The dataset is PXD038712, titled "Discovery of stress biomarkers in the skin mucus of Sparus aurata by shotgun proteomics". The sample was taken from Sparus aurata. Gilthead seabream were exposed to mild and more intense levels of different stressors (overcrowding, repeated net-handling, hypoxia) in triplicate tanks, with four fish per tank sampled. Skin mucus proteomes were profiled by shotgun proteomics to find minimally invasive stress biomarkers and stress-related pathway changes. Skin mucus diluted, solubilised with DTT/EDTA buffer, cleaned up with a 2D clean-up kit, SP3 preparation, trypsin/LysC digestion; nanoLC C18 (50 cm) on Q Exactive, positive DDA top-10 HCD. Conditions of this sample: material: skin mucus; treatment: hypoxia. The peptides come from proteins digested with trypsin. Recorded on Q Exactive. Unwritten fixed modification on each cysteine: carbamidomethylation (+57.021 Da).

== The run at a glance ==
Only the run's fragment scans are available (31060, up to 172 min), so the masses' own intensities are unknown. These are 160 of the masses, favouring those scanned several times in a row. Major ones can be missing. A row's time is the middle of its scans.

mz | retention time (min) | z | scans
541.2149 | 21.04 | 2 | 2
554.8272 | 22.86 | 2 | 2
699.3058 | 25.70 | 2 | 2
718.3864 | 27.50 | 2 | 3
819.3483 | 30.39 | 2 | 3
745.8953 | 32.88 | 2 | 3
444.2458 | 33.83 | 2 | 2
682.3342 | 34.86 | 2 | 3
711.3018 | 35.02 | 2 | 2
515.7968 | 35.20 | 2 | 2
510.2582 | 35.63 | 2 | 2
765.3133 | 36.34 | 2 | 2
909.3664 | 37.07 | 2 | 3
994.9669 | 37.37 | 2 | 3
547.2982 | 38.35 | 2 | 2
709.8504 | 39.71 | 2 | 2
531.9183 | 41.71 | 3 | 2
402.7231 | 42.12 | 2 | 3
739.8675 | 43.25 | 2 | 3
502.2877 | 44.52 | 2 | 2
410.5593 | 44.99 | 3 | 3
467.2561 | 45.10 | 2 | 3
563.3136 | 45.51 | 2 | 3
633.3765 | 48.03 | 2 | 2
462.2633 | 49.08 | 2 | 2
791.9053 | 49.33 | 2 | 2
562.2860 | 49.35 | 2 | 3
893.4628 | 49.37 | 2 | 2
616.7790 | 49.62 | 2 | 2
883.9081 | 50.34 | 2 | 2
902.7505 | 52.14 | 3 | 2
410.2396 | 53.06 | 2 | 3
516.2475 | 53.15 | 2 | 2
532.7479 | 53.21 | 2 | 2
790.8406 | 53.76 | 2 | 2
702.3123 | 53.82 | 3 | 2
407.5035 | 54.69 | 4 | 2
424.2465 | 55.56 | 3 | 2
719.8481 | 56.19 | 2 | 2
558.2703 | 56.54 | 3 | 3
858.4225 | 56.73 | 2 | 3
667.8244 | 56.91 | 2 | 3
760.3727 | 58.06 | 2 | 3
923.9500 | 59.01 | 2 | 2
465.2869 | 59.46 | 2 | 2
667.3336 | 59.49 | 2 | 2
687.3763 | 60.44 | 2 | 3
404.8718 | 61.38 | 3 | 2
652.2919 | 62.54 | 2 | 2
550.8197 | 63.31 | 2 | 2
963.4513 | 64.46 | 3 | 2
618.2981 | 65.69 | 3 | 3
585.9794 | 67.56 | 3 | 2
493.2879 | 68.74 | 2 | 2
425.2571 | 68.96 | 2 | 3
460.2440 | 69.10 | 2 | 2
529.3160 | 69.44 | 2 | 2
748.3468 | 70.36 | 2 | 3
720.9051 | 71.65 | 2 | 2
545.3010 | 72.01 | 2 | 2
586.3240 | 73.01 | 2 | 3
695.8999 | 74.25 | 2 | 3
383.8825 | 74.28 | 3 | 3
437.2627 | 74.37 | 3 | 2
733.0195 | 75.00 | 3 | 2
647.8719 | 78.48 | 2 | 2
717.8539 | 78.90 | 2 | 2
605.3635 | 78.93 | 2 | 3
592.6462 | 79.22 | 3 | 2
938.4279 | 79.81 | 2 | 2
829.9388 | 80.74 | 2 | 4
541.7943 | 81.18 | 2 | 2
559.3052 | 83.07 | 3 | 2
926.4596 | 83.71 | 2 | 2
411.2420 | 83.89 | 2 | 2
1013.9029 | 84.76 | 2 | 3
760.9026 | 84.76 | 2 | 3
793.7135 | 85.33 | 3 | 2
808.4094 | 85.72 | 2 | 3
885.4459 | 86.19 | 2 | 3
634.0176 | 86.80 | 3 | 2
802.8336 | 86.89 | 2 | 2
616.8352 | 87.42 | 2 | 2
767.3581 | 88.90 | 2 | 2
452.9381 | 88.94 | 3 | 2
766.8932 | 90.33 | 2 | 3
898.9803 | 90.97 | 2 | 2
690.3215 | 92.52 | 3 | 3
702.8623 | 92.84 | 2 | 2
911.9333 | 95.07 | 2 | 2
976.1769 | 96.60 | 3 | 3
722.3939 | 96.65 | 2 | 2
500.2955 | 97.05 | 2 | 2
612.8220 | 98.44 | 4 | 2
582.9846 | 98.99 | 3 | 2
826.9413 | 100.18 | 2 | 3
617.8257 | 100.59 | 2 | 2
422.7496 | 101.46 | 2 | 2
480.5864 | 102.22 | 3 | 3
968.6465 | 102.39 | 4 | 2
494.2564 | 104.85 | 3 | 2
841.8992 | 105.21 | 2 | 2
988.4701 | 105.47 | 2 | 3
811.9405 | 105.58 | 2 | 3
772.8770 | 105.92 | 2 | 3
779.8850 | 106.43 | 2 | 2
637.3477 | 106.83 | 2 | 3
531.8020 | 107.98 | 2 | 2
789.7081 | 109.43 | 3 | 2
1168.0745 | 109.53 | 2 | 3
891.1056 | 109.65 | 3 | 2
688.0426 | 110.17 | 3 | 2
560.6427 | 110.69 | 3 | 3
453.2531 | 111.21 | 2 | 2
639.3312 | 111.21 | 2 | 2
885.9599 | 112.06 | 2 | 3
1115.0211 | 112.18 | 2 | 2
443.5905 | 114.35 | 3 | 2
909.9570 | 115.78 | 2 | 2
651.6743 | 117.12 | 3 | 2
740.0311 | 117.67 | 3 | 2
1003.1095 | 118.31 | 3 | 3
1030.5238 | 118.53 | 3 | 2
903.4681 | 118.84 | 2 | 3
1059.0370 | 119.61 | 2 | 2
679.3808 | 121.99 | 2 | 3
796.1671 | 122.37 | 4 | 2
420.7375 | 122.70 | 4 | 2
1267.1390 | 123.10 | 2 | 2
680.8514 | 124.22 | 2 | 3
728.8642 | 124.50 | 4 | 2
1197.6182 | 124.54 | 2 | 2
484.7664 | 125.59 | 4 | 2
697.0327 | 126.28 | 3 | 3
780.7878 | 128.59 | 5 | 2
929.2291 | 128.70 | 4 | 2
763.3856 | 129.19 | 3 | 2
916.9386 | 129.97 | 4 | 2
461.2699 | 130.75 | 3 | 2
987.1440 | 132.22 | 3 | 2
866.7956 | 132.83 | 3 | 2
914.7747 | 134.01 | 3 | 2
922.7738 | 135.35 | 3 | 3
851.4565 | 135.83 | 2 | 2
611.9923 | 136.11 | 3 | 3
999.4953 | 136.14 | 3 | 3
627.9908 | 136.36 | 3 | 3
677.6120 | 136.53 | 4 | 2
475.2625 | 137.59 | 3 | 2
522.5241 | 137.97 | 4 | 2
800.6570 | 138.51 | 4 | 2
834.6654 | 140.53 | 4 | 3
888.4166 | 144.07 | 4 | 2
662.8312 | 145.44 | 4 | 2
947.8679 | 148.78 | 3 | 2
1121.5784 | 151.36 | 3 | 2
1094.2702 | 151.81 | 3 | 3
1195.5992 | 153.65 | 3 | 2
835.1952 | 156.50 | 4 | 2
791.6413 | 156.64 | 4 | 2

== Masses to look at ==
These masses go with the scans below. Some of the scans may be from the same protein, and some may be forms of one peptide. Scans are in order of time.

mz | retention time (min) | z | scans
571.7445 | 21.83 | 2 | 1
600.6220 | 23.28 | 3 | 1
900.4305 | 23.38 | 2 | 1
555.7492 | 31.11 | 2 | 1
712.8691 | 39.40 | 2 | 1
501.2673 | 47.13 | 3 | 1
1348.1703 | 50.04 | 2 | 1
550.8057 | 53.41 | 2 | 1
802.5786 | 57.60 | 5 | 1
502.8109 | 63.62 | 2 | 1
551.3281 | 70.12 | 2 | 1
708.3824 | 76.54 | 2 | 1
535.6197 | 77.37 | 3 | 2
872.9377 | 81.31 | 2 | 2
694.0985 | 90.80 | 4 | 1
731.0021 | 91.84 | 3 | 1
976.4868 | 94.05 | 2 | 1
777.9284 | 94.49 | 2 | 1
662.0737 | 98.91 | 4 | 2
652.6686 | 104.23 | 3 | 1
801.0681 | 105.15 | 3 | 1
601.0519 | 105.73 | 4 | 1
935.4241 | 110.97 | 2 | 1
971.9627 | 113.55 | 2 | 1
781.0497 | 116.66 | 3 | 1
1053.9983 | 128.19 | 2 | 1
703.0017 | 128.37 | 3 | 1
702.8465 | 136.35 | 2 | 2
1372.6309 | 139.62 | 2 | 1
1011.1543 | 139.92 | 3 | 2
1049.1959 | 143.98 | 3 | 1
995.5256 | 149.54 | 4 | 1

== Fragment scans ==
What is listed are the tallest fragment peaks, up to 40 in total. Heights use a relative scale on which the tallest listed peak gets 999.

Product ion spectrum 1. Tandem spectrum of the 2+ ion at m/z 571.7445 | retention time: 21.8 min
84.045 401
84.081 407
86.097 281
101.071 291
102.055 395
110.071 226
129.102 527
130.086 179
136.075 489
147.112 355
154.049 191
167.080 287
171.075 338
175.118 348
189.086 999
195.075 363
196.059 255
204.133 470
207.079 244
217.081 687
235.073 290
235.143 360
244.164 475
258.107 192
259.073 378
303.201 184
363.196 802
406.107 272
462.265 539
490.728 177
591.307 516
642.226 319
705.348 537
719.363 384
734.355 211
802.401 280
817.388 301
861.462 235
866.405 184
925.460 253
Candidates:
1. EM[Oxidation]M[Oxidation]QEVSTR | 99%
Source protein: Interferon-induced protein 44-like (LOC115591089, A0A671V4W5)
Labelled peaks: 84.05 (Imm-E-18) | 101.07 (Imm-Q) | 102.06 (a1) | 175.12 (y1) | 259.07 (b2-18) | 363.20 (y3) | 406.11 (b3-18) | 462.27 (y4) | 591.31 (y5) | 719.36 (y6) | 802.40 (y7-64) | 866.41 (y7)

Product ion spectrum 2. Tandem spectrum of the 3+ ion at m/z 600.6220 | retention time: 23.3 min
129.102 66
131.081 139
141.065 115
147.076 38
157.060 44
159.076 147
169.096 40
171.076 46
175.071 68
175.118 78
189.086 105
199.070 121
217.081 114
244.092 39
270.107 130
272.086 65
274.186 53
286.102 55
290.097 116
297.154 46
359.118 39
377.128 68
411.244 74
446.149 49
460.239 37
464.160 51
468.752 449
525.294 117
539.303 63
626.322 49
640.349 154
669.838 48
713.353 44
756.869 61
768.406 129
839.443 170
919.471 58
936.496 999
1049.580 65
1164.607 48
Candidates:
1. ASESSSSDLPAQTQHVR | 99%
Source protein: Beta/gamma crystallin 'Greek key' domain-containing protein (A0A671WJC7)
Labelled peaks: 131.08 (a2) | 141.07 (b2-18) | 147.08 (int SS-28) | 157.06 (int SS-18) | 159.08 (b2) | 169.10 (int PA) | 175.07 (int SS) | 175.12 (y1) | 189.09 (int SE-28) | 199.07 (int SE-18) | 217.08 (int SE) | 270.11 (b3-18) | 272.09 (int SSD-18) | 274.19 (y2) | 290.10 (int SSD) | 297.15 (int PAQ) | 377.13 (int SSSD) | 411.24 (y3) | 460.24 (y8-17^2) | 468.75 (y8^2) | 525.29 (y9^2) | 539.30 (y4) | 626.32 (y11^2) | 640.35 (y5) | 669.84 (y12^2) | 713.35 (y13^2) | 756.87 (y14^2) | 768.41 (y6) | 839.44 (y7) | 919.47 (y8-17) | 936.50 (y8) | 1049.58 (y9) | 1164.61 (y10)

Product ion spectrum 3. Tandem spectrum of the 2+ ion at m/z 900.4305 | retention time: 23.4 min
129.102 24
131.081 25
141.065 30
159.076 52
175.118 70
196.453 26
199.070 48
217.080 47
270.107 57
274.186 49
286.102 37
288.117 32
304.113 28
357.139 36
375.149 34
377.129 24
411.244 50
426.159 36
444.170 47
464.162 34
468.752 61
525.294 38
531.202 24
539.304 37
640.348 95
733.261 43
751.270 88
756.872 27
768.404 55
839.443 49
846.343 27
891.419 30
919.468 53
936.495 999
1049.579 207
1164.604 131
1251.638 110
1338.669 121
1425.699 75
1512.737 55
Same neutral mass as scan 2, at another charge and at about the same time. Shared peaks include scan 2's y6, y7, y8, y8^2, y9, y9^2, y10 and y14^2.
Candidates:
1. ASESSSSDLPAQTQHVR | 99%
Source protein: Beta/gamma crystallin 'Greek key' domain-containing protein (A0A671WJC7)
Labelled peaks: 131.08 (a2) | 141.07 (b2-18) | 159.08 (b2) | 175.12 (y1) | 199.07 (int SE-18) | 217.08 (int SE) | 270.11 (b3-18) | 274.19 (y2) | 286.10 (int SES-18) | 288.12 (b3) | 304.11 (int SES) | 357.14 (b4-18) | 375.15 (b4) | 377.13 (int SSSD) | 411.24 (y3) | 444.17 (b5-18) | 468.75 (y8^2) | 525.29 (y9^2) | 531.20 (b6-18) | 539.30 (y4) | 640.35 (y5) | 733.26 (b8-18) | 751.27 (b8) | 756.87 (y14^2) | 768.40 (y6) | 839.44 (y7) | 846.34 (b9-18) | 891.42 (parent-18^2) | 919.47 (y8-17) | 936.50 (y8) | 1049.58 (y9) | 1164.60 (y10) | 1251.64 (y11) | 1338.67 (y12) | 1425.70 (y13) | 1512.74 (y14)

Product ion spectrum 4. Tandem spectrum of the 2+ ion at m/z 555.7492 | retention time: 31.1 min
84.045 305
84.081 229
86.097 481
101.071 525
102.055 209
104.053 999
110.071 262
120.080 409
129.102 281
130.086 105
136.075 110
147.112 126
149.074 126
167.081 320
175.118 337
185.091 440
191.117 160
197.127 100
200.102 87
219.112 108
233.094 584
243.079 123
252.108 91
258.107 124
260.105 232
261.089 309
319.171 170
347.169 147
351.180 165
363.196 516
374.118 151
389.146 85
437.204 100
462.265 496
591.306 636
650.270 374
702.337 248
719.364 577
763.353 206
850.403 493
Against scan 1, the neutral mass is about 31.99 Da lighter. Recurring here: scan 1's y1, y3, y4, y5 and y6.
Candidates:
1. EMMQEVSTR | 99%
Source protein: Interferon-induced protein 44-like (LOC115591089, A0A671V4W5)
Labelled peaks: 84.05 (Imm-E-18) | 101.07 (Imm-Q) | 102.06 (a1) | 104.05 (Imm-M) | 175.12 (y1) | 233.09 (a2) | 243.08 (b2-18) | 258.11 (int QE) | 260.11 (int MQ) | 261.09 (b2) | 351.18 (y6-18^2) | 363.20 (y3) | 374.12 (b3-18) | 389.15 (int MQE) | 462.27 (y4) | 591.31 (y5) | 702.34 (y6-17) | 719.36 (y6) | 850.40 (y7)
Probably mixed in: FAQISEDSGR (2+), giving 219.11 (b2) | 319.17 (y3) | 347.17 (b3) | 650.27 (y6) | 763.35 (y7)

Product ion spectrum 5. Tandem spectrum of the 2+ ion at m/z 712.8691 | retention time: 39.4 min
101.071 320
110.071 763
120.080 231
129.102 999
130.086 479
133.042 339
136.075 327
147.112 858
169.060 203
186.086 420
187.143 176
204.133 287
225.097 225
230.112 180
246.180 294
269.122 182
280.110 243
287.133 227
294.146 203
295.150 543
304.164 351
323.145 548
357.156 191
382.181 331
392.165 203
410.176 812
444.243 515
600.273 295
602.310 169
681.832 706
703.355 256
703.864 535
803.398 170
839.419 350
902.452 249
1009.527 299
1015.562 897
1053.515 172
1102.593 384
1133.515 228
Candidates:
1. AGGHSPLLTEESVK | 90%
Source protein: Beta/gamma crystallin 'Greek key' domain-containing protein (A0A671WJC7)
Labelled peaks: 101.07 (a2) | 110.07 (Imm-H) | 129.10 (y1-18) | 130.09 (y1-17) | 147.11 (y1) | 186.09 (b3) | 225.10 (int HS) | 246.18 (y2) | 295.15 (a4) | 323.15 (b4) | 382.18 (a5) | 392.17 (b5-18) | 410.18 (b5) | 444.24 (y4-18) | 703.86 (parent-18^2) | 1015.56 (y9) | 1102.59 (y10)

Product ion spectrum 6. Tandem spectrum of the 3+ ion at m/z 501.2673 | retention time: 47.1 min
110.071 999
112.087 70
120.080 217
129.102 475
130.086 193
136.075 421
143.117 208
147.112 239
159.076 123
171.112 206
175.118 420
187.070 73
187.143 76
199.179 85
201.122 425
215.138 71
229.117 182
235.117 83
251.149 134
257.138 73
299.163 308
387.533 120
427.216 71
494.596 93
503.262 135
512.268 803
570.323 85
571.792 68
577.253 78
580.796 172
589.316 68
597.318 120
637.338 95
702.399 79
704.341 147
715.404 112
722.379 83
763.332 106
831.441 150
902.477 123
Candidates:
1. DLLHPTIDHERR | 90%
Source protein: 40S ribosomal protein S27 (rps27l, A0A671UH21)
Labelled peaks: 110.07 (Imm-H) | 112.09 (Imm-R-17) | 175.12 (y1) | 187.14 (int TI-28) | 201.12 (a2) | 215.14 (int TI) | 229.12 (b2) | 235.12 (int HP) | 251.15 (int LH) | 299.16 (y4^2) | 387.53 (y9^3) | 427.22 (int PTID) | 503.26 (y8-18^2) | 512.27 (y8^2) | 571.79 (y9-18^2) | 580.80 (y9^2) | 597.32 (y4) | 637.34 (y10^2)

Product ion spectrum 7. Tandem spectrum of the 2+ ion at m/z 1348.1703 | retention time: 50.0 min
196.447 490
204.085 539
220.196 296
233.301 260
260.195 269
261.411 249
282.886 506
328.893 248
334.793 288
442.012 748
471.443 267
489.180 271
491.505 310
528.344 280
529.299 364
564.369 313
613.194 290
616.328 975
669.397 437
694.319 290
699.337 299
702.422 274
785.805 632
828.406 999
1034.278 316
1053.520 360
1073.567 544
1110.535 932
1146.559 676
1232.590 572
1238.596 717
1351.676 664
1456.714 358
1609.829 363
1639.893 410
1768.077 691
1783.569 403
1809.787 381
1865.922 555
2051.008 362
Candidates:
1. TKPTESPQTDSAVIGAGPQPDSGPVEK at M+2 | 85%
Source protein: Beta/gamma crystallin 'Greek key' domain-containing protein (A0A671WJC7)
Labelled peaks: 529.30 (y5) | 616.33 (y6) | 828.41 (y8) | 1053.52 (y10) | 1110.54 (y11) | 1232.59 (y25^2) | 1238.60 (y13) | 1351.68 (y14) | 1865.92 (b19)

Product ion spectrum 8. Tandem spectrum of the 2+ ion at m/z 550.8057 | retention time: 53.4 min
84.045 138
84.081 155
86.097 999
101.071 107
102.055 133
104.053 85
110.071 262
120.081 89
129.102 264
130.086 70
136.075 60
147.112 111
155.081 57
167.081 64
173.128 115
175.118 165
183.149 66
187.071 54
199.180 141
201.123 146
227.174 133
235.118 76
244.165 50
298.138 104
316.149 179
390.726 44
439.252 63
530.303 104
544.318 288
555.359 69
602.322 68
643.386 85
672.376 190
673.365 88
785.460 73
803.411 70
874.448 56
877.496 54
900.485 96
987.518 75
Candidates:
1. LSDLQGALQR | 99%
Source protein: NCK interacting protein with SH3 domain (NCKIPSD, A0A671YPU9)
Labelled peaks: 84.05 (Imm-Q-17) | 86.10 (Imm-L/I) | 101.07 (Imm-Q) | 173.13 (a2) | 175.12 (y1) | 201.12 (b2) | 298.14 (b3-18) | 316.15 (b3) | 544.32 (y5) | 672.38 (y6) | 785.46 (y7) | 900.49 (y8) | 987.52 (y9)

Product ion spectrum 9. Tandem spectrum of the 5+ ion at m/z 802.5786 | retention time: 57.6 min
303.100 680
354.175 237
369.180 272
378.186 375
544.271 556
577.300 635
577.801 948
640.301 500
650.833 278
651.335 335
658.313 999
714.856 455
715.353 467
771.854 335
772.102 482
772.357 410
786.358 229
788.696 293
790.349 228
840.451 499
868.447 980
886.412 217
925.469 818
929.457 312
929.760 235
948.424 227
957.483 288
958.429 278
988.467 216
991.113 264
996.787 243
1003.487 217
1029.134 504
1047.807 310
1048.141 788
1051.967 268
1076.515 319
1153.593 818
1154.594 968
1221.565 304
Candidates:
1. SREPTSPIGPNSESQPDHSTSNTEVNAIKQDQVDDTK | 90%
Source protein: Beta/gamma crystallin 'Greek key' domain-containing protein (A0A671WJC7)
Labelled peaks: 369.18 (b7-18^2) | 378.19 (b7^2) | 640.30 (b6-18) | 658.31 (b6) | 840.45 (a8) | 868.45 (b8) | 886.41 (y24^3) | 925.47 (b9) | 948.42 (y8) | 958.43 (y26^3) | 1003.49 (y18^2) | 1047.81 (y29^3) | 1048.14 (y29^3 13C) | 1076.52 (y9) | 1221.57 (y22^2)

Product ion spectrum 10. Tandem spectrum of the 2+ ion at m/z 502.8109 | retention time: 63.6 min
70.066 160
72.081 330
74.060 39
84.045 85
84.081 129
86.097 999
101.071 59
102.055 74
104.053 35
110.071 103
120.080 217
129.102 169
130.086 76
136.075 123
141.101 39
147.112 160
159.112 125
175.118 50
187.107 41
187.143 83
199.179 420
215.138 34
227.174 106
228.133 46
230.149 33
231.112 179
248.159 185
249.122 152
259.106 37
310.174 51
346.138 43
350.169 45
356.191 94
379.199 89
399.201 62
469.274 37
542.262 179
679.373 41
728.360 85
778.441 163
Candidates:
1. LIVQQIYK | 99%
Source protein: NCK interacting protein with SH3 domain (NCKIPSD, A0A671YPU9)
Labelled peaks: 72.08 (Imm-V) | 84.05 (Imm-Q-17) | 84.08 (Imm-K-17) | 86.10 (Imm-L/I) | 101.07 (Imm-Q) | 129.10 (y1-18) | 130.09 (y1-17) | 136.08 (Imm-Y) | 147.11 (y1) | 199.18 (a2) | 227.17 (b2) | 228.13 (int VQ) | 310.17 (y2) | 356.19 (int VQQ) | 469.27 (int IVQQ) | 679.37 (y5) | 778.44 (y6)

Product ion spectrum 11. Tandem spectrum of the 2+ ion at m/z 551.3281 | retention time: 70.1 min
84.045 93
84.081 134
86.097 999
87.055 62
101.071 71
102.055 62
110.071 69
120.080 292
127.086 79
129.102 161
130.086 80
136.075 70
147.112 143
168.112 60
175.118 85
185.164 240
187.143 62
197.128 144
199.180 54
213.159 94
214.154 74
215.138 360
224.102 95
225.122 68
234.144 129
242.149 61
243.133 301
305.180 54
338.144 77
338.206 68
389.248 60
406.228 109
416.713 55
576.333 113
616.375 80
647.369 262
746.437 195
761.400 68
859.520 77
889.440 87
Candidates:
1. ELIVAAVTASK | 99%
Source protein: Histone H1 (A0A671VCQ7)
Labelled peaks: 84.05 (Imm-E-18) | 84.08 (Imm-K-17) | 86.10 (Imm-L/I) | 102.06 (a1) | 129.10 (y1-18) | 130.09 (y1-17) | 147.11 (y1) | 185.16 (int IV-28) | 213.16 (int IV) | 215.14 (a2) | 225.12 (b2-18) | 234.14 (y2) | 242.15 (int VAA) | 243.13 (b2) | 305.18 (y3) | 338.21 (b3-18) | 406.23 (y4) | 576.33 (y6) | 647.37 (y7) | 746.44 (y8) | 859.52 (y9)

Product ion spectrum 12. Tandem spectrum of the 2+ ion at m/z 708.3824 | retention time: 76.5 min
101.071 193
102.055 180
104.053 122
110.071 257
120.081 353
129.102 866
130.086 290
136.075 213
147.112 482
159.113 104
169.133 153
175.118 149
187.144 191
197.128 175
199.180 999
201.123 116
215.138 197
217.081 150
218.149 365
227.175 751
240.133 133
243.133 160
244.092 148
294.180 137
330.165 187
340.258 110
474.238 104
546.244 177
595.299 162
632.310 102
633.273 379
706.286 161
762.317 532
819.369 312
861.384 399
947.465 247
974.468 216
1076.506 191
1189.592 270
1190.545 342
Candidates:
1. LILEKLEEDDAK | 99%
Source protein: N-myc-interactor-like (nmi, A0A671VCG4)
Labelled peaks: 102.06 (Imm-E) | 129.10 (y1-18) | 130.09 (y1-17) | 147.11 (y1) | 199.18 (a2) | 201.12 (y2-17) | 215.14 (int LE-28) | 218.15 (y2) | 227.18 (b2) | 243.13 (int LE) | 340.26 (b3) | 474.24 (y8^2) | 595.30 (y10^2) | 706.29 (y6) | 819.37 (y7) | 947.47 (y8) | 1076.51 (y9) | 1189.59 (y10)
Probably mixed in: LLSELVESPNCR (2+), giving 175.12 (y1) | 546.24 (y4) | 633.27 (y5) | 762.32 (y6) | 861.38 (y7) | 974.47 (y8) | 1190.55 (y10)

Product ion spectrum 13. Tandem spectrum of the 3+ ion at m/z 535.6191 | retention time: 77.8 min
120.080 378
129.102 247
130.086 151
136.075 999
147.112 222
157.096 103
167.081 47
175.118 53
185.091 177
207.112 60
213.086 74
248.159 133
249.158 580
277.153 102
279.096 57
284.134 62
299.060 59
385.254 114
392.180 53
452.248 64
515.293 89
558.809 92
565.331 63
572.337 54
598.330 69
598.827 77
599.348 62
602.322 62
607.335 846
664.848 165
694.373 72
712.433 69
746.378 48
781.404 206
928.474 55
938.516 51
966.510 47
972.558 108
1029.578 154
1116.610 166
Candidates:
1. LYDPSGPFRPNLTK | 99%
Source protein: Tumor necrosis factor, alpha-induced protein 8-like 2b (TNFAIP8L2, A0A671VGQ1)
Labelled peaks: 120.08 (Imm-F) | 129.10 (y1-18) | 130.09 (y1-17) | 136.08 (Imm-Y) | 147.11 (y1) | 157.10 (int PS-28) | 167.08 (int PS-18) | 185.09 (int PS) | 213.09 (int DP) | 248.16 (y2) | 249.16 (a2) | 277.15 (b2) | 279.10 (int YD) | 392.18 (b3) | 515.29 (y9^2) | 558.81 (y10^2) | 572.34 (y5) | 598.33 (y11-18^2) | 598.83 (y11-17^2) | 607.34 (y11^2) | 664.85 (y12^2) | 746.38 (y13^2) | 972.56 (y8) | 1029.58 (y9) | 1116.61 (y10)

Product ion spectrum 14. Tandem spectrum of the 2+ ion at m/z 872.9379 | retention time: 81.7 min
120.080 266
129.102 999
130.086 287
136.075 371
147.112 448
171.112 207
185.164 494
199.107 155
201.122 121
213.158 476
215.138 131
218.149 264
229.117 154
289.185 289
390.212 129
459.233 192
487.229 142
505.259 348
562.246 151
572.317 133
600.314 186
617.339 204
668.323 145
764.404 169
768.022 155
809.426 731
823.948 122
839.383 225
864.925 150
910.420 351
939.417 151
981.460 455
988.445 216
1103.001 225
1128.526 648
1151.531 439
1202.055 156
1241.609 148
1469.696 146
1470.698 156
Candidates:
1. KFNNLFAAGNYSEAAK | 99%
Source protein: Clathrin heavy chain (cltca, A0A671V0B5)
Labelled peaks: 120.08 (Imm-F) | 129.10 (y1-18) | 130.09 (y1-17) | 136.08 (Imm-Y) | 147.11 (y1) | 201.12 (y2-17) | 218.15 (y2) | 289.19 (y3) | 390.21 (b3) | 487.23 (b4-17) | 505.26 (y5) | 600.31 (b5-17) | 617.34 (b5) | 668.32 (y6) | 764.40 (b6) | 839.38 (y8) | 910.42 (y9) | 981.46 (y10) | 1128.53 (y11) | 1241.61 (y12) | 1469.70 (y14) | 1470.70 (y14 13C)

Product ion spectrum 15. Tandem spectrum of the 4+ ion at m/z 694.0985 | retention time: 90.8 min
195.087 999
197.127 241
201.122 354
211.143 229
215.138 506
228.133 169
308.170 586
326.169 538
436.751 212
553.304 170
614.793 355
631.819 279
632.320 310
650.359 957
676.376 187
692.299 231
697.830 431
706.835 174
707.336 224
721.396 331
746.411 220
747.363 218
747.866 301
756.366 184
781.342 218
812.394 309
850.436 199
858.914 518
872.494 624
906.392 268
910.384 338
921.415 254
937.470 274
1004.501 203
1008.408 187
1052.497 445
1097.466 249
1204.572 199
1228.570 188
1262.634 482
Candidates:
1. GHLPDRYQFNPSVPLDSEAPSYRK | 90%
Source protein: Interferon-induced protein 44-like (LOC115591089, A0A671V4W5)
Labelled peaks: 195.09 (b2) | 197.13 (int VP) | 211.14 (int LP) | 308.17 (b3) | 326.17 (int LPD) | 553.30 (y4) | 614.79 (b10^2) | 631.82 (y11^2) | 632.32 (y11^2 13C) | 650.36 (y5) | 697.83 (b12-18^2) | 706.84 (b12^2) | 707.34 (b12^2 13C) | 721.40 (y6) | 747.36 (b13-18^2) | 747.87 (b13-18^2 13C) | 756.37 (b13^2) | 850.44 (y7) | 937.47 (y8) | 1052.50 (y9) | 1228.57 (b10) | 1262.63 (y11)

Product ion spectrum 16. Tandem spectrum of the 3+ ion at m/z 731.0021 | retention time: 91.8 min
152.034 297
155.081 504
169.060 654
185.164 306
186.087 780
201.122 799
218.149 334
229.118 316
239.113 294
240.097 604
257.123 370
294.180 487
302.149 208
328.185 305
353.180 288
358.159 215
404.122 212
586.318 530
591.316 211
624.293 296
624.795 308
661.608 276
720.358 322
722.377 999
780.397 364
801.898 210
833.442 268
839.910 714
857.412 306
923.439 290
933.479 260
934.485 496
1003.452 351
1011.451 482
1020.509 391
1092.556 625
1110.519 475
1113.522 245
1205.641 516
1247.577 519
Candidates:
1. GQCDQELIHVCNENSLFK | 90%
Source protein: a variant or close relative of Clathrin heavy chain (cltca, A0A671V0B5)
Labelled peaks: 169.06 (b2-17) | 186.09 (b2) | 294.18 (y2) | 404.12 (int QCD) | 591.32 (y5-17) | 624.29 (y10^2) | 624.80 (y10^2 13C) | 720.36 (y6-17) | 801.90 (y13^2) | 857.41 (y14-17^2) | 923.44 (y15^2) | 1003.45 (y16^2) | 1011.45 (y8) | 1110.52 (y9) | 1247.58 (y10)

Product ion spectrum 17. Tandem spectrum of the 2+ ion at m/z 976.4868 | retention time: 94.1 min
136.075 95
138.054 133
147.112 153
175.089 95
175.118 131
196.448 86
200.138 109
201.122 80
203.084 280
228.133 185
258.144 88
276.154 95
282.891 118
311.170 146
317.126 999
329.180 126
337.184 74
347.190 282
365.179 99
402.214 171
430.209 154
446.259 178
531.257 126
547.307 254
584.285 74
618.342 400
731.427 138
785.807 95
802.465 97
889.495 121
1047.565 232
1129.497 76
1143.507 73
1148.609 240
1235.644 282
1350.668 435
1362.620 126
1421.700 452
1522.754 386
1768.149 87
Candidates:
1. MANLTADSTASSAIATVAEK | 99%
Source protein: Beta/gamma crystallin 'Greek key' domain-containing protein (A0A671WJC7)
Labelled peaks: 147.11 (y1) | 175.09 (a2) | 200.14 (int NL-28) | 201.12 (int TV) | 203.08 (b2) | 228.13 (int NL) | 258.14 (y2-18) | 276.15 (y2) | 317.13 (b3) | 329.18 (y3-18) | 347.19 (y3) | 402.21 (a4) | 430.21 (b4) | 446.26 (y4) | 531.26 (b5) | 547.31 (y5) | 584.29 (b6-18) | 618.34 (y6) | 731.43 (y7) | 802.47 (y8) | 889.50 (y9) | 1047.57 (y11) | 1148.61 (y12) | 1235.64 (y13) | 1350.67 (y14) | 1421.70 (y15) | 1522.75 (y16)

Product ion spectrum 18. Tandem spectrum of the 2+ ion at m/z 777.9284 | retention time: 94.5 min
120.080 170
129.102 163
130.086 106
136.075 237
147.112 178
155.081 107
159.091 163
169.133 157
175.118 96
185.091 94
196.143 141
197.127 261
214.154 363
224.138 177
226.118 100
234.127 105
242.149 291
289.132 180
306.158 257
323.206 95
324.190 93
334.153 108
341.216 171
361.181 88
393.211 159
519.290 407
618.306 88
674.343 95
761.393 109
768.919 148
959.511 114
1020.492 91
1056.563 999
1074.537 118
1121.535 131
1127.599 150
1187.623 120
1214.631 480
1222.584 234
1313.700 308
Candidates:
1. QLVSAPTALALEGER | 99%
Source protein: Nuclear pore complex protein Nup214 (nup214, A0A671VCC1)
Labelled peaks: 175.12 (y1) | 214.15 (a2) | 224.14 (b2-18) | 242.15 (b2) | 323.21 (b3-18) | 324.19 (b3-17) | 341.22 (b3) | 361.18 (y3) | 674.34 (y6) | 768.92 (parent-18^2) | 959.51 (y9) | 1056.56 (y10) | 1127.60 (y11) | 1214.63 (y12) | 1313.70 (y13)

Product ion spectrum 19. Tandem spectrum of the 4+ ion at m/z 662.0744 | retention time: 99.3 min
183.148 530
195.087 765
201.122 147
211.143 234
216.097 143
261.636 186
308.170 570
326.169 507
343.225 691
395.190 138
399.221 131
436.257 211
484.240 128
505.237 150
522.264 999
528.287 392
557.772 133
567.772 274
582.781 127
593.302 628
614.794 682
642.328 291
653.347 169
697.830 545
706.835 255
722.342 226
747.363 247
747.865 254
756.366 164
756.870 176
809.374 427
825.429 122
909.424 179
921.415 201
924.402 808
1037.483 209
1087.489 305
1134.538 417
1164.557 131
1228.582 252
Relative to scan 15, this peptide measures about 128.10 Da lighter. Recurring here: scan 15's b2, b3, b10, b10^2, b12^2 and b13^2. Shifted by that mass: that scan's y5 to 522.26 (y4 here), y6 to 593.30 (y5 here), y7 to 722.34 (y6 here), y8 to 809.37 (y7 here), y9 to 924.40 (y8 here).
Candidates:
1. GHLPDRYQFNPSVPLDSEAPSYR | 99%
Source protein: Interferon-induced protein 44-like (LOC115591089, A0A671V4W5)
Labelled peaks: 183.15 (int LP-28) | 195.09 (b2) | 211.14 (int LP) | 261.64 (y4^2) | 308.17 (b3) | 326.17 (int LPD) | 484.24 (b8^2) | 505.24 (y4-17) | 522.26 (y4) | 557.77 (b9^2) | 567.77 (y10^2) | 593.30 (y5) | 614.79 (b10^2) | 697.83 (b12-18^2) | 706.84 (b12^2) | 722.34 (y6) | 747.36 (b13-18^2) | 747.87 (b13-18^2 13C) | 756.37 (b13^2) | 756.87 (b13^2 13C) | 809.37 (y7) | 924.40 (y8) | 1037.48 (y9) | 1134.54 (y10) | 1228.58 (b10)

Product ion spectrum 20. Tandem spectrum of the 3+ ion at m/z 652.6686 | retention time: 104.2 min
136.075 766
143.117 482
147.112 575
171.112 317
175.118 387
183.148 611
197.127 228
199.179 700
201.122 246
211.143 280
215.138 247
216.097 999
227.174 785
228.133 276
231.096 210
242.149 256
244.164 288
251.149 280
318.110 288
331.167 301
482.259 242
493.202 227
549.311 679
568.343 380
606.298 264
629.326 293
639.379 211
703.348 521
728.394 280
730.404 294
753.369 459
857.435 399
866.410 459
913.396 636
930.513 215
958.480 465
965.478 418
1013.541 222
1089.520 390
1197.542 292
Candidates:
1. LHAVQPIGNICFCTGIR | 99%
Source protein: 26S proteasome non-ATPase regulatory subunit 4 (PSMD4, A0A2R2YUM6)
Labelled peaks: 175.12 (y1) | 251.15 (b2) | 549.31 (b5) | 606.30 (y5) | 753.37 (y6) | 913.40 (y7) | 930.51 (b9) | 1197.54 (y10)

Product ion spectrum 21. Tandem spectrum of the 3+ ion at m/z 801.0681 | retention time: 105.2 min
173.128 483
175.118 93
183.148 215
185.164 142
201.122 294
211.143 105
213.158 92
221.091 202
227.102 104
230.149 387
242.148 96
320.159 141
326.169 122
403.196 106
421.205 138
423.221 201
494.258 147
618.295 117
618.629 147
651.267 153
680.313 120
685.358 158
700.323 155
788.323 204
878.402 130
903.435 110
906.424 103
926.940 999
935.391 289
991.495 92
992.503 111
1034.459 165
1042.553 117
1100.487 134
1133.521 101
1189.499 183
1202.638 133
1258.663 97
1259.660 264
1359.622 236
Candidates:
1. YGVTKPPLDAPEVVFHCQMGR | 99%
Source protein: Thiosulfate sulfurtransferase like domain containing 1 (tstd1, A0A671WG43)
Labelled peaks: 173.13 (int VT-28) | 175.12 (y1) | 183.15 (int PL-28) | 201.12 (int VT) | 211.14 (int PL) | 221.09 (b2) | 227.10 (int PE) | 230.15 (int TK) | 320.16 (b3) | 326.17 (int PLD) | 403.20 (b4-18) | 421.21 (b4) | 423.22 (int PPLD) | 494.26 (int PPLDA) | 651.27 (y5) | 680.31 (y11^2) | 788.32 (y6) | 926.94 (y16^2) | 935.39 (y7) | 1034.46 (y8) | 1042.55 (b10) | 1133.52 (y9) | 1359.62 (y11)

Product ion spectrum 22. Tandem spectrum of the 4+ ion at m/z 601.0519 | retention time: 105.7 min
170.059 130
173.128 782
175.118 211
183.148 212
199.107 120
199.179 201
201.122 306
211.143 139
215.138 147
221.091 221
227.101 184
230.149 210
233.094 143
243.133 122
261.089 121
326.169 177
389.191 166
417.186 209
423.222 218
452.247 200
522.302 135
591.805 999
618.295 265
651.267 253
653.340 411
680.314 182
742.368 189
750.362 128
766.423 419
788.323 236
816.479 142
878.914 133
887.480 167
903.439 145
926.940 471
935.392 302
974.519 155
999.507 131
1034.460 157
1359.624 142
Same neutral mass as scan 21, in a different charge state. Recurring here: scan 21's y1, y5, y6, y7, y8, y11, y11^2 and y16^2.
Candidates:
1. YGVTKPPLDAPEVVFHCQMGR | 90%
Source protein: Thiosulfate sulfurtransferase like domain containing 1 (tstd1, A0A671WG43)
Labelled peaks: 175.12 (y1) | 221.09 (b2) | 326.17 (int PLD) | 423.22 (int PPLD) | 618.30 (y16^3) | 651.27 (y5) | 680.31 (y11^2) | 788.32 (y6) | 926.94 (y16^2) | 935.39 (y7) | 1034.46 (y8) | 1359.62 (y11)

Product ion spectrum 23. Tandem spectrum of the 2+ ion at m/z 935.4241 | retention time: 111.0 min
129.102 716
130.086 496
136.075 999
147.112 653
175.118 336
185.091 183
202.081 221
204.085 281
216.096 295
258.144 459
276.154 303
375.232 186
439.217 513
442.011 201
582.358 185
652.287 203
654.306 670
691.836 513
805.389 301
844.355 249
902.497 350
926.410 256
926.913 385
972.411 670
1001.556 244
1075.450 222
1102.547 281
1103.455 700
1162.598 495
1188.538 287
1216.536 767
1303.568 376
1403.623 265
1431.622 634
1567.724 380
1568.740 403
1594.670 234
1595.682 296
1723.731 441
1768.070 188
Candidates:
1. [Gln->pyro-Glu]-QNFDREAQMLSQYEK | 99%
Source protein: Rapunzel 5 (rpz5, A0A671W2N1)
Labelled peaks: 129.10 (y1-18) | 130.09 (y1-17) | 136.08 (Imm-Y) | 147.11 (y1) | 216.10 (int SQ) | 258.14 (y2-18) | 276.15 (y2) | 439.22 (y3) | 652.29 (b11^2) | 654.31 (y5) | 691.84 (y11^2) | 844.36 (b7) | 926.41 (parent-18^2) | 926.91 (parent-17^2) | 972.41 (b8) | 1103.46 (b9) | 1188.54 (a10) | 1216.54 (b10) | 1303.57 (b11) | 1403.62 (a12) | 1431.62 (b12) | 1723.73 (b14)

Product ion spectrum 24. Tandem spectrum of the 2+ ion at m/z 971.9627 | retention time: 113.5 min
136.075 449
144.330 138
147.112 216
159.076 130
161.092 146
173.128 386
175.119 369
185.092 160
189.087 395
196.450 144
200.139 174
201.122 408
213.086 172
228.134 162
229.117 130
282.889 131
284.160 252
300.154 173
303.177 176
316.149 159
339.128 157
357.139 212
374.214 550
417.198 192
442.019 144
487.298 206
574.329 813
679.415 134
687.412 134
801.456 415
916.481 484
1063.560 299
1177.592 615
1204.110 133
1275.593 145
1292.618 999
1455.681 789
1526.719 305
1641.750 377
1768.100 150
Candidates:
1. TSIDAYDNFDNISLAQR | 99%
Source protein: Clathrin heavy chain (cltca, A0A671V0B5)
Labelled peaks: 136.08 (Imm-Y) | 161.09 (a2) | 173.13 (int SI-28) | 175.12 (y1) | 189.09 (b2) | 200.14 (int NI-28) | 201.12 (int SI) | 228.13 (int NI) | 229.12 (int ID) | 284.16 (b3-18) | 300.15 (int IDA) | 303.18 (y2) | 316.15 (int SID) | 374.21 (y3) | 417.20 (b4) | 487.30 (y4) | 574.33 (y5) | 687.41 (y6) | 801.46 (y7) | 916.48 (y8) | 1063.56 (y9) | 1177.59 (y10) | 1275.59 (y11-17) | 1292.62 (y11) | 1455.68 (y12) | 1526.72 (y13) | 1641.75 (y14)

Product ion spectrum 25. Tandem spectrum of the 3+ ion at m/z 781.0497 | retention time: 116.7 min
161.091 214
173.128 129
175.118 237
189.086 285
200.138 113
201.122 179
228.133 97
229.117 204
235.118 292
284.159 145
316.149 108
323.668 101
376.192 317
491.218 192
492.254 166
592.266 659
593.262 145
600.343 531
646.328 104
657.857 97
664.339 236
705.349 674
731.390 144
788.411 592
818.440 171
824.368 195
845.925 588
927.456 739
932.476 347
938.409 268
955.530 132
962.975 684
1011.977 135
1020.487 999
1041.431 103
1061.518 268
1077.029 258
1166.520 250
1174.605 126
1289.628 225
Candidates:
1. TSIDAYDNFDNISLAQRLER | 99%
Source protein: Clathrin heavy chain (cltca, A0A671V0B5)
Labelled peaks: 161.09 (a2) | 173.13 (int SI-28) | 175.12 (y1) | 189.09 (b2) | 200.14 (int NI-28) | 201.12 (int SI) | 228.13 (int NI) | 229.12 (int ID) | 284.16 (b3-18) | 316.15 (int SID) | 600.34 (y10^2) | 657.86 (y11^2) | 731.39 (y12^2) | 788.41 (y13^2) | 845.93 (y14^2) | 927.46 (y15^2) | 955.53 (y8-17) | 1011.98 (y17-17^2) | 1020.49 (y17^2) | 1077.03 (y18^2)
Probably mixed in: HPSAVTACNLDLENLITDSNR (3+), giving 235.12 (b2) | 376.19 (y3) | 491.22 (y4) | 492.25 (b5) | 592.27 (y5) | 664.34 (b7) | 705.35 (y6) | 824.37 (b8) | 932.48 (y8) | 938.41 (b9) | 1061.52 (y9) | 1166.52 (b11) | 1174.61 (y10) | 1289.63 (y11)

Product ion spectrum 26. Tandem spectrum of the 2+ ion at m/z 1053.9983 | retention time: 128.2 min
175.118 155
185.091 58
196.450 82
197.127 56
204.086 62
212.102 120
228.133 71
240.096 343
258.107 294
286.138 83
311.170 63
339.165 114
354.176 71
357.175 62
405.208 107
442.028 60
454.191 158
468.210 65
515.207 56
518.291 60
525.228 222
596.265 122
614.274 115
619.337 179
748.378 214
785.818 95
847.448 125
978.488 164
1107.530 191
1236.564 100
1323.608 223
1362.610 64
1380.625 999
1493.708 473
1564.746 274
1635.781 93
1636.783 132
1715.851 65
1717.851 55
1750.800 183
Candidates:
1. EQVDAALGSEEMVETLTER | 99%
Source protein: Dynactin subunit 1 (DCTN1, A0A671VPS1)
Labelled peaks: 175.12 (y1) | 228.13 (int QV) | 240.10 (b2-18) | 258.11 (b2) | 286.14 (int VDA) | 339.17 (b3-18) | 357.18 (b3) | 405.21 (y3) | 454.19 (b4-18) | 518.29 (y4) | 525.23 (b5-18) | 596.27 (b6-18) | 614.27 (b6) | 619.34 (y5) | 748.38 (y6) | 847.45 (y7) | 978.49 (y8) | 1107.53 (y9) | 1236.56 (y10) | 1323.61 (y11) | 1362.61 (y12-18) | 1380.63 (y12) | 1493.71 (y13) | 1564.75 (y14) | 1635.78 (y15) | 1636.78 (y15 13C) | 1750.80 (y16)

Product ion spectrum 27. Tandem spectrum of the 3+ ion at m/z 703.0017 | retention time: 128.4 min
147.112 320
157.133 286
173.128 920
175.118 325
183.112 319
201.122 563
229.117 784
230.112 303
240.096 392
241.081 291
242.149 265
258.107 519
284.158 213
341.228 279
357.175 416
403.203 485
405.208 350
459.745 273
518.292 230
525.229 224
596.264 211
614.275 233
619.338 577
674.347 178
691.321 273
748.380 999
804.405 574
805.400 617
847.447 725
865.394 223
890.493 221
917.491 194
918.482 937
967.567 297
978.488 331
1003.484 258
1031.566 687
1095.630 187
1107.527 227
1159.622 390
Same neutral mass as scan 26, at another charge and at about the same time. Shared peaks include that scan's y1, y3, y4, y5, y6, y7, y8 and y9.
Candidates:
1. EQVDAALGSEEMVETLTER | 99%
Source protein: Dynactin subunit 1 (DCTN1, A0A671VPS1)
Labelled peaks: 175.12 (y1) | 230.11 (a2) | 240.10 (b2-18) | 241.08 (b2-17) | 242.15 (int ALG) | 258.11 (b2) | 357.18 (b3) | 405.21 (y3) | 518.29 (y4) | 525.23 (b5-18) | 596.26 (b6-18) | 614.28 (b6) | 619.34 (y5) | 748.38 (y6) | 847.45 (y7) | 978.49 (y8) | 1107.53 (y9)

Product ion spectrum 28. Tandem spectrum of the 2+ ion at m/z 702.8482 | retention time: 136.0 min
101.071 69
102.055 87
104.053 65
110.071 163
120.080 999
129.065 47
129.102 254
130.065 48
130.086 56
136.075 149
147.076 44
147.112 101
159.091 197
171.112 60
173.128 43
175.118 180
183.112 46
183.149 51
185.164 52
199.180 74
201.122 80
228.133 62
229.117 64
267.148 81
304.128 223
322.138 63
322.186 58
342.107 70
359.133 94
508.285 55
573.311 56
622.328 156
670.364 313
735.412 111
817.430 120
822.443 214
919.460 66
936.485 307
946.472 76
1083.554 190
Candidates:
1. SSFFNSINSVFR | 99%
Source protein: Interferon-induced protein 44-like (LOC115591089, A0A671V4W5)
Labelled peaks: 120.08 (Imm-F) | 147.08 (a2) | 173.13 (int SI-28) | 175.12 (y1) | 183.11 (int SI-18) | 201.12 (int SI) | 228.13 (int IN) | 304.13 (b3-18) | 322.14 (b3) | 322.19 (y2) | 508.29 (y4) | 622.33 (y5) | 735.41 (y6) | 822.44 (y7) | 919.46 (y8-17) | 936.49 (y8) | 1083.55 (y9)

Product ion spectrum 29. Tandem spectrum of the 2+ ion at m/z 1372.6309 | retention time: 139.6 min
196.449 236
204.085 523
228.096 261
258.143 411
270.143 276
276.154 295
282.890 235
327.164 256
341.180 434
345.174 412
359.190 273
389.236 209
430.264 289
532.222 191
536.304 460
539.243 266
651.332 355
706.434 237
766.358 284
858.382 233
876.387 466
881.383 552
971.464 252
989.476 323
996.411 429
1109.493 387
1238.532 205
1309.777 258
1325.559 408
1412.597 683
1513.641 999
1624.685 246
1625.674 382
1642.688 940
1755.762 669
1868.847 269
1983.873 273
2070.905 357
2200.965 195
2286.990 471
Candidates:
1. LSSAVSESDLLETSSELDDDDFIEK | 99%
Source protein: Beta/gamma crystallin 'Greek key' domain-containing protein (A0A671WJC7)
Labelled peaks: 258.14 (y2-18) | 270.14 (b3-18) | 276.15 (y2) | 341.18 (b4-18) | 345.17 (int SSAV) | 359.19 (b4) | 389.24 (y3) | 536.30 (y4) | 651.33 (y5) | 766.36 (y6) | 858.38 (b9-18) | 876.39 (b9) | 881.38 (y7) | 971.46 (b10-18) | 989.48 (b10) | 996.41 (y8) | 1109.49 (y9) | 1238.53 (y10) | 1325.56 (y11) | 1412.60 (y12) | 1513.64 (y13) | 1624.69 (y14-18) | 1625.67 (y14-17) | 1642.69 (y14) | 1755.76 (y15) | 1868.85 (y16) | 1983.87 (y17) | 2070.91 (y18) | 2286.99 (y20)

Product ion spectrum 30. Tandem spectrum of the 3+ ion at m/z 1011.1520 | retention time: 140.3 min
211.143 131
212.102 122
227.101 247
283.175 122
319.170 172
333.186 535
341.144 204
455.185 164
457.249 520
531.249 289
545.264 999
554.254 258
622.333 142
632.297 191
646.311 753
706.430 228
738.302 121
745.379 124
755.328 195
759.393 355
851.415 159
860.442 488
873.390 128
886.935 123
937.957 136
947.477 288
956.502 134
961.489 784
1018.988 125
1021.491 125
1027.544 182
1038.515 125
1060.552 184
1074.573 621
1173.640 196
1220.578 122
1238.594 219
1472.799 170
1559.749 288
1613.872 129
Candidates:
1. SNPENNVGLITMANNCEVLTTLTPDTGR | 90%
Source protein: 26S proteasome non-ATPase regulatory subunit 4 (PSMD4, A0A2R2YUM6)
Labelled peaks: 212.10 (int NP) | 227.10 (int PE) | 333.19 (y3) | 341.14 (int NPE) | 455.19 (int NPEN) | 545.26 (y5) | 554.25 (int PENNV) | 646.31 (y6) | 738.30 (b7-17) | 755.33 (b7) | 759.39 (y7) | 860.44 (y8) | 961.49 (y9) | 1021.49 (b10-17) | 1038.52 (b10) | 1074.57 (y10) | 1173.64 (y11)

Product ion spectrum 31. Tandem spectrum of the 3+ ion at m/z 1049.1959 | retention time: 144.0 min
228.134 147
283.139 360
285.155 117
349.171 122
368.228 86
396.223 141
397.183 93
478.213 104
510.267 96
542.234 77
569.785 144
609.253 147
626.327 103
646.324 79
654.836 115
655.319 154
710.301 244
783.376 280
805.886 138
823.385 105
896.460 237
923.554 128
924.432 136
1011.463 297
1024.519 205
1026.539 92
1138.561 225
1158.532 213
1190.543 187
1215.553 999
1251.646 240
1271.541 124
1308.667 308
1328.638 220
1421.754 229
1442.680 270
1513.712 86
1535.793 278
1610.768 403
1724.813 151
Candidates:
1. FQEHLQLQNLGINPANIGFSTLTMESDK | 99%
Source protein: Clathrin heavy chain (cltca, A0A671V0B5)
Labelled peaks: 228.13 (int NL) | 283.14 (int NPA) | 285.16 (int NLG) | 349.17 (y3) | 396.22 (int INPA) | 397.18 (int NPAN) | 478.21 (y4) | 542.23 (b4) | 569.79 (b9^2) | 609.25 (y5) | 626.33 (b10^2) | 646.32 (b11-17^2) | 654.84 (b11^2) | 655.32 (b5) | 710.30 (y6) | 783.38 (b6) | 805.89 (y15^2) | 823.39 (y7) | 896.46 (b7) | 924.43 (y8) | 1011.46 (y9) | 1024.52 (b8) | 1138.56 (b9) | 1158.53 (y10) | 1215.55 (y11) | 1251.65 (b10) | 1308.67 (b11) | 1328.64 (y12) | 1421.75 (b12) | 1442.68 (y13) | 1513.71 (y14) | 1535.79 (b13) | 1610.77 (y15) | 1724.81 (y16)

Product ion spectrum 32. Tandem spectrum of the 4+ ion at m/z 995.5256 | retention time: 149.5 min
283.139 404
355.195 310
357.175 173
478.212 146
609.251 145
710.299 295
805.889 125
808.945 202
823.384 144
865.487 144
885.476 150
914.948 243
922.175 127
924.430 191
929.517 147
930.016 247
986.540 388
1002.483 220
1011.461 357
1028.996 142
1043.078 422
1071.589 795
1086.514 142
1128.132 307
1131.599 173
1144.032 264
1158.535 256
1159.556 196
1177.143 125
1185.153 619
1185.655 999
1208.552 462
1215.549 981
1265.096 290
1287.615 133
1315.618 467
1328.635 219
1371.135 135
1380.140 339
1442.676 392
Relative to scan 31, the neutral mass is about 833.51 Da heavier. Recurring here: scan 31's y7, y8, y9, y10, y11, y12, y13 and y15^2. Moved by the same mass, divided by the ion's charge: scan 31's b9^2 to 986.54 (b16^2 here), b10^2 to 1043.08 (b17^2 here), b11^2 to 1071.59 (b18^2 here).
Candidates:
1. [Acetyl]-AQILPIRFQEHLQLQNLGINPANIGFSTLTMESDK | 99%
Source protein: Clathrin heavy chain (cltca, A0A671V0B5)
Labelled peaks: 283.14 (int NPA) | 355.20 (b3) | 478.21 (y4) | 609.25 (y5) | 710.30 (y6) | 805.89 (y15^2) | 808.95 (b13^2) | 823.38 (y7) | 865.49 (b14^2) | 922.18 (b24^3) | 924.43 (y8) | 929.52 (b15^2) | 930.02 (b15^2 13C) | 986.54 (b16^2) | 1011.46 (y9) | 1043.08 (b17^2) | 1071.59 (b18^2) | 1128.13 (b19^2) | 1158.54 (y10) | 1185.15 (b20^2) | 1185.66 (b20^2 13C) | 1215.55 (y11) | 1328.64 (y12) | 1442.68 (y13)

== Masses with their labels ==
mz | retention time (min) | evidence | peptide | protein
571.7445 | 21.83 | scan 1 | EM[Oxidation]M[Oxidation]QEVSTR | Interferon-induced protein 44-like (A0A671V4W5)
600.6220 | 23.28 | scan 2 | ASESSSSDLPAQTQHVR | Beta/gamma crystallin 'Greek key' domain-containing protein (A0A671WJC7)
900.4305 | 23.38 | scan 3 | ASESSSSDLPAQTQHVR | Beta/gamma crystallin 'Greek key' domain-containing protein (A0A671WJC7)
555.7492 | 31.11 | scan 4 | EMMQEVSTR | Interferon-induced protein 44-like (A0A671V4W5)
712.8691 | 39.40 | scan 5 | AGGHSPLLTEESVK | Beta/gamma crystallin 'Greek key' domain-containing protein (A0A671WJC7)
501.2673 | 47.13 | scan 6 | DLLHPTIDHERR | rps27l
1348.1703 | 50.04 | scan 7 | TKPTESPQTDSAVIGAGPQPDSGPVEK at M+2 | Beta/gamma crystallin 'Greek key' domain-containing protein (A0A671WJC7)
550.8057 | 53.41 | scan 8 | LSDLQGALQR | NCKIPSD
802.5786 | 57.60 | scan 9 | SREPTSPIGPNSESQPDHSTSNTEVNAIKQDQVDDTK | Beta/gamma crystallin 'Greek key' domain-containing protein (A0A671WJC7)
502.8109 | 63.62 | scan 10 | LIVQQIYK | NCKIPSD
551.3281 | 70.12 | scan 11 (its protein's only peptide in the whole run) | ELIVAAVTASK | Histone H1 (A0A671VCQ7) (rests on one peptide)
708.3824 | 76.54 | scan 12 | LILEKLEEDDAK | nmi
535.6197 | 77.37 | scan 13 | LYDPSGPFRPNLTK | TNFAIP8L2
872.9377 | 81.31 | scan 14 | KFNNLFAAGNYSEAAK | cltca
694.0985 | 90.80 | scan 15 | GHLPDRYQFNPSVPLDSEAPSYRK | Interferon-induced protein 44-like (A0A671V4W5)
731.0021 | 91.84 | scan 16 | GQCDQELIHVCNENSLFK | a variant or close relative of cltca
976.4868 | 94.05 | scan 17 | MANLTADSTASSAIATVAEK | Beta/gamma crystallin 'Greek key' domain-containing protein (A0A671WJC7)
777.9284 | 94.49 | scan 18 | QLVSAPTALALEGER | nup214
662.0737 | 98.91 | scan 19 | GHLPDRYQFNPSVPLDSEAPSYR | Interferon-induced protein 44-like (A0A671V4W5)
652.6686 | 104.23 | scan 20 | LHAVQPIGNICFCTGIR | PSMD4
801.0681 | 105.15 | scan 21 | YGVTKPPLDAPEVVFHCQMGR | tstd1
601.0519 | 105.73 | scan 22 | YGVTKPPLDAPEVVFHCQMGR | tstd1
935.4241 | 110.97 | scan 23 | [Gln->pyro-Glu]-QNFDREAQMLSQYEK | rpz5
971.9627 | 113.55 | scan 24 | TSIDAYDNFDNISLAQR | cltca
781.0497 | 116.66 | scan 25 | TSIDAYDNFDNISLAQRLER | cltca
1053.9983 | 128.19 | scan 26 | EQVDAALGSEEMVETLTER | DCTN1
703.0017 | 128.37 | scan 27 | EQVDAALGSEEMVETLTER | DCTN1
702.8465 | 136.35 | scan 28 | SSFFNSINSVFR | Interferon-induced protein 44-like (A0A671V4W5)
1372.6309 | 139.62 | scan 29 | LSSAVSESDLLETSSELDDDDFIEK | Beta/gamma crystallin 'Greek key' domain-containing protein (A0A671WJC7)
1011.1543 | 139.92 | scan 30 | SNPENNVGLITMANNCEVLTTLTPDTGR | PSMD4
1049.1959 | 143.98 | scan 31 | FQEHLQLQNLGINPANIGFSTLTMESDK | cltca
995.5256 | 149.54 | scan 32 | [Acetyl]-AQILPIRFQEHLQLQNLGINPANIGFSTLTMESDK | cltca

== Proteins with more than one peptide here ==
- Scans 1, 4, 15, 19 and 28: 4 peptides of Interferon-induced protein 44-like (LOC115591089, A0A671V4W5). These scans cover residues 316-327, 390-413 and 487-495 of its 552 residues.
- Scans 2, 3, 5, 7, 9, 17 and 29: 6 peptides of Beta/gamma crystallin 'Greek key' domain-containing protein (A0A671WJC7). These scans cover residues 92-128, 233-246, 408-424, 471-497, 626-645 and 751-775 of its 1578 residues.
- Scans 8 and 10: 2 peptides of NCK interacting protein with SH3 domain (NCKIPSD, A0A671YPU9). These scans cover residues 720-729 and 752-759 of its 769 residues.
- Scans 14, 16, 24, 25, 31 and 32: 6 peptides of Clathrin heavy chain (cltca, A0A671V0B5) or of its close relatives.
- Scans 20 and 30: 2 peptides of 26S proteasome non-ATPase regulatory subunit 4 (PSMD4, A0A2R2YUM6). These scans cover residues 43-70 and 75-91 of its 375 residues.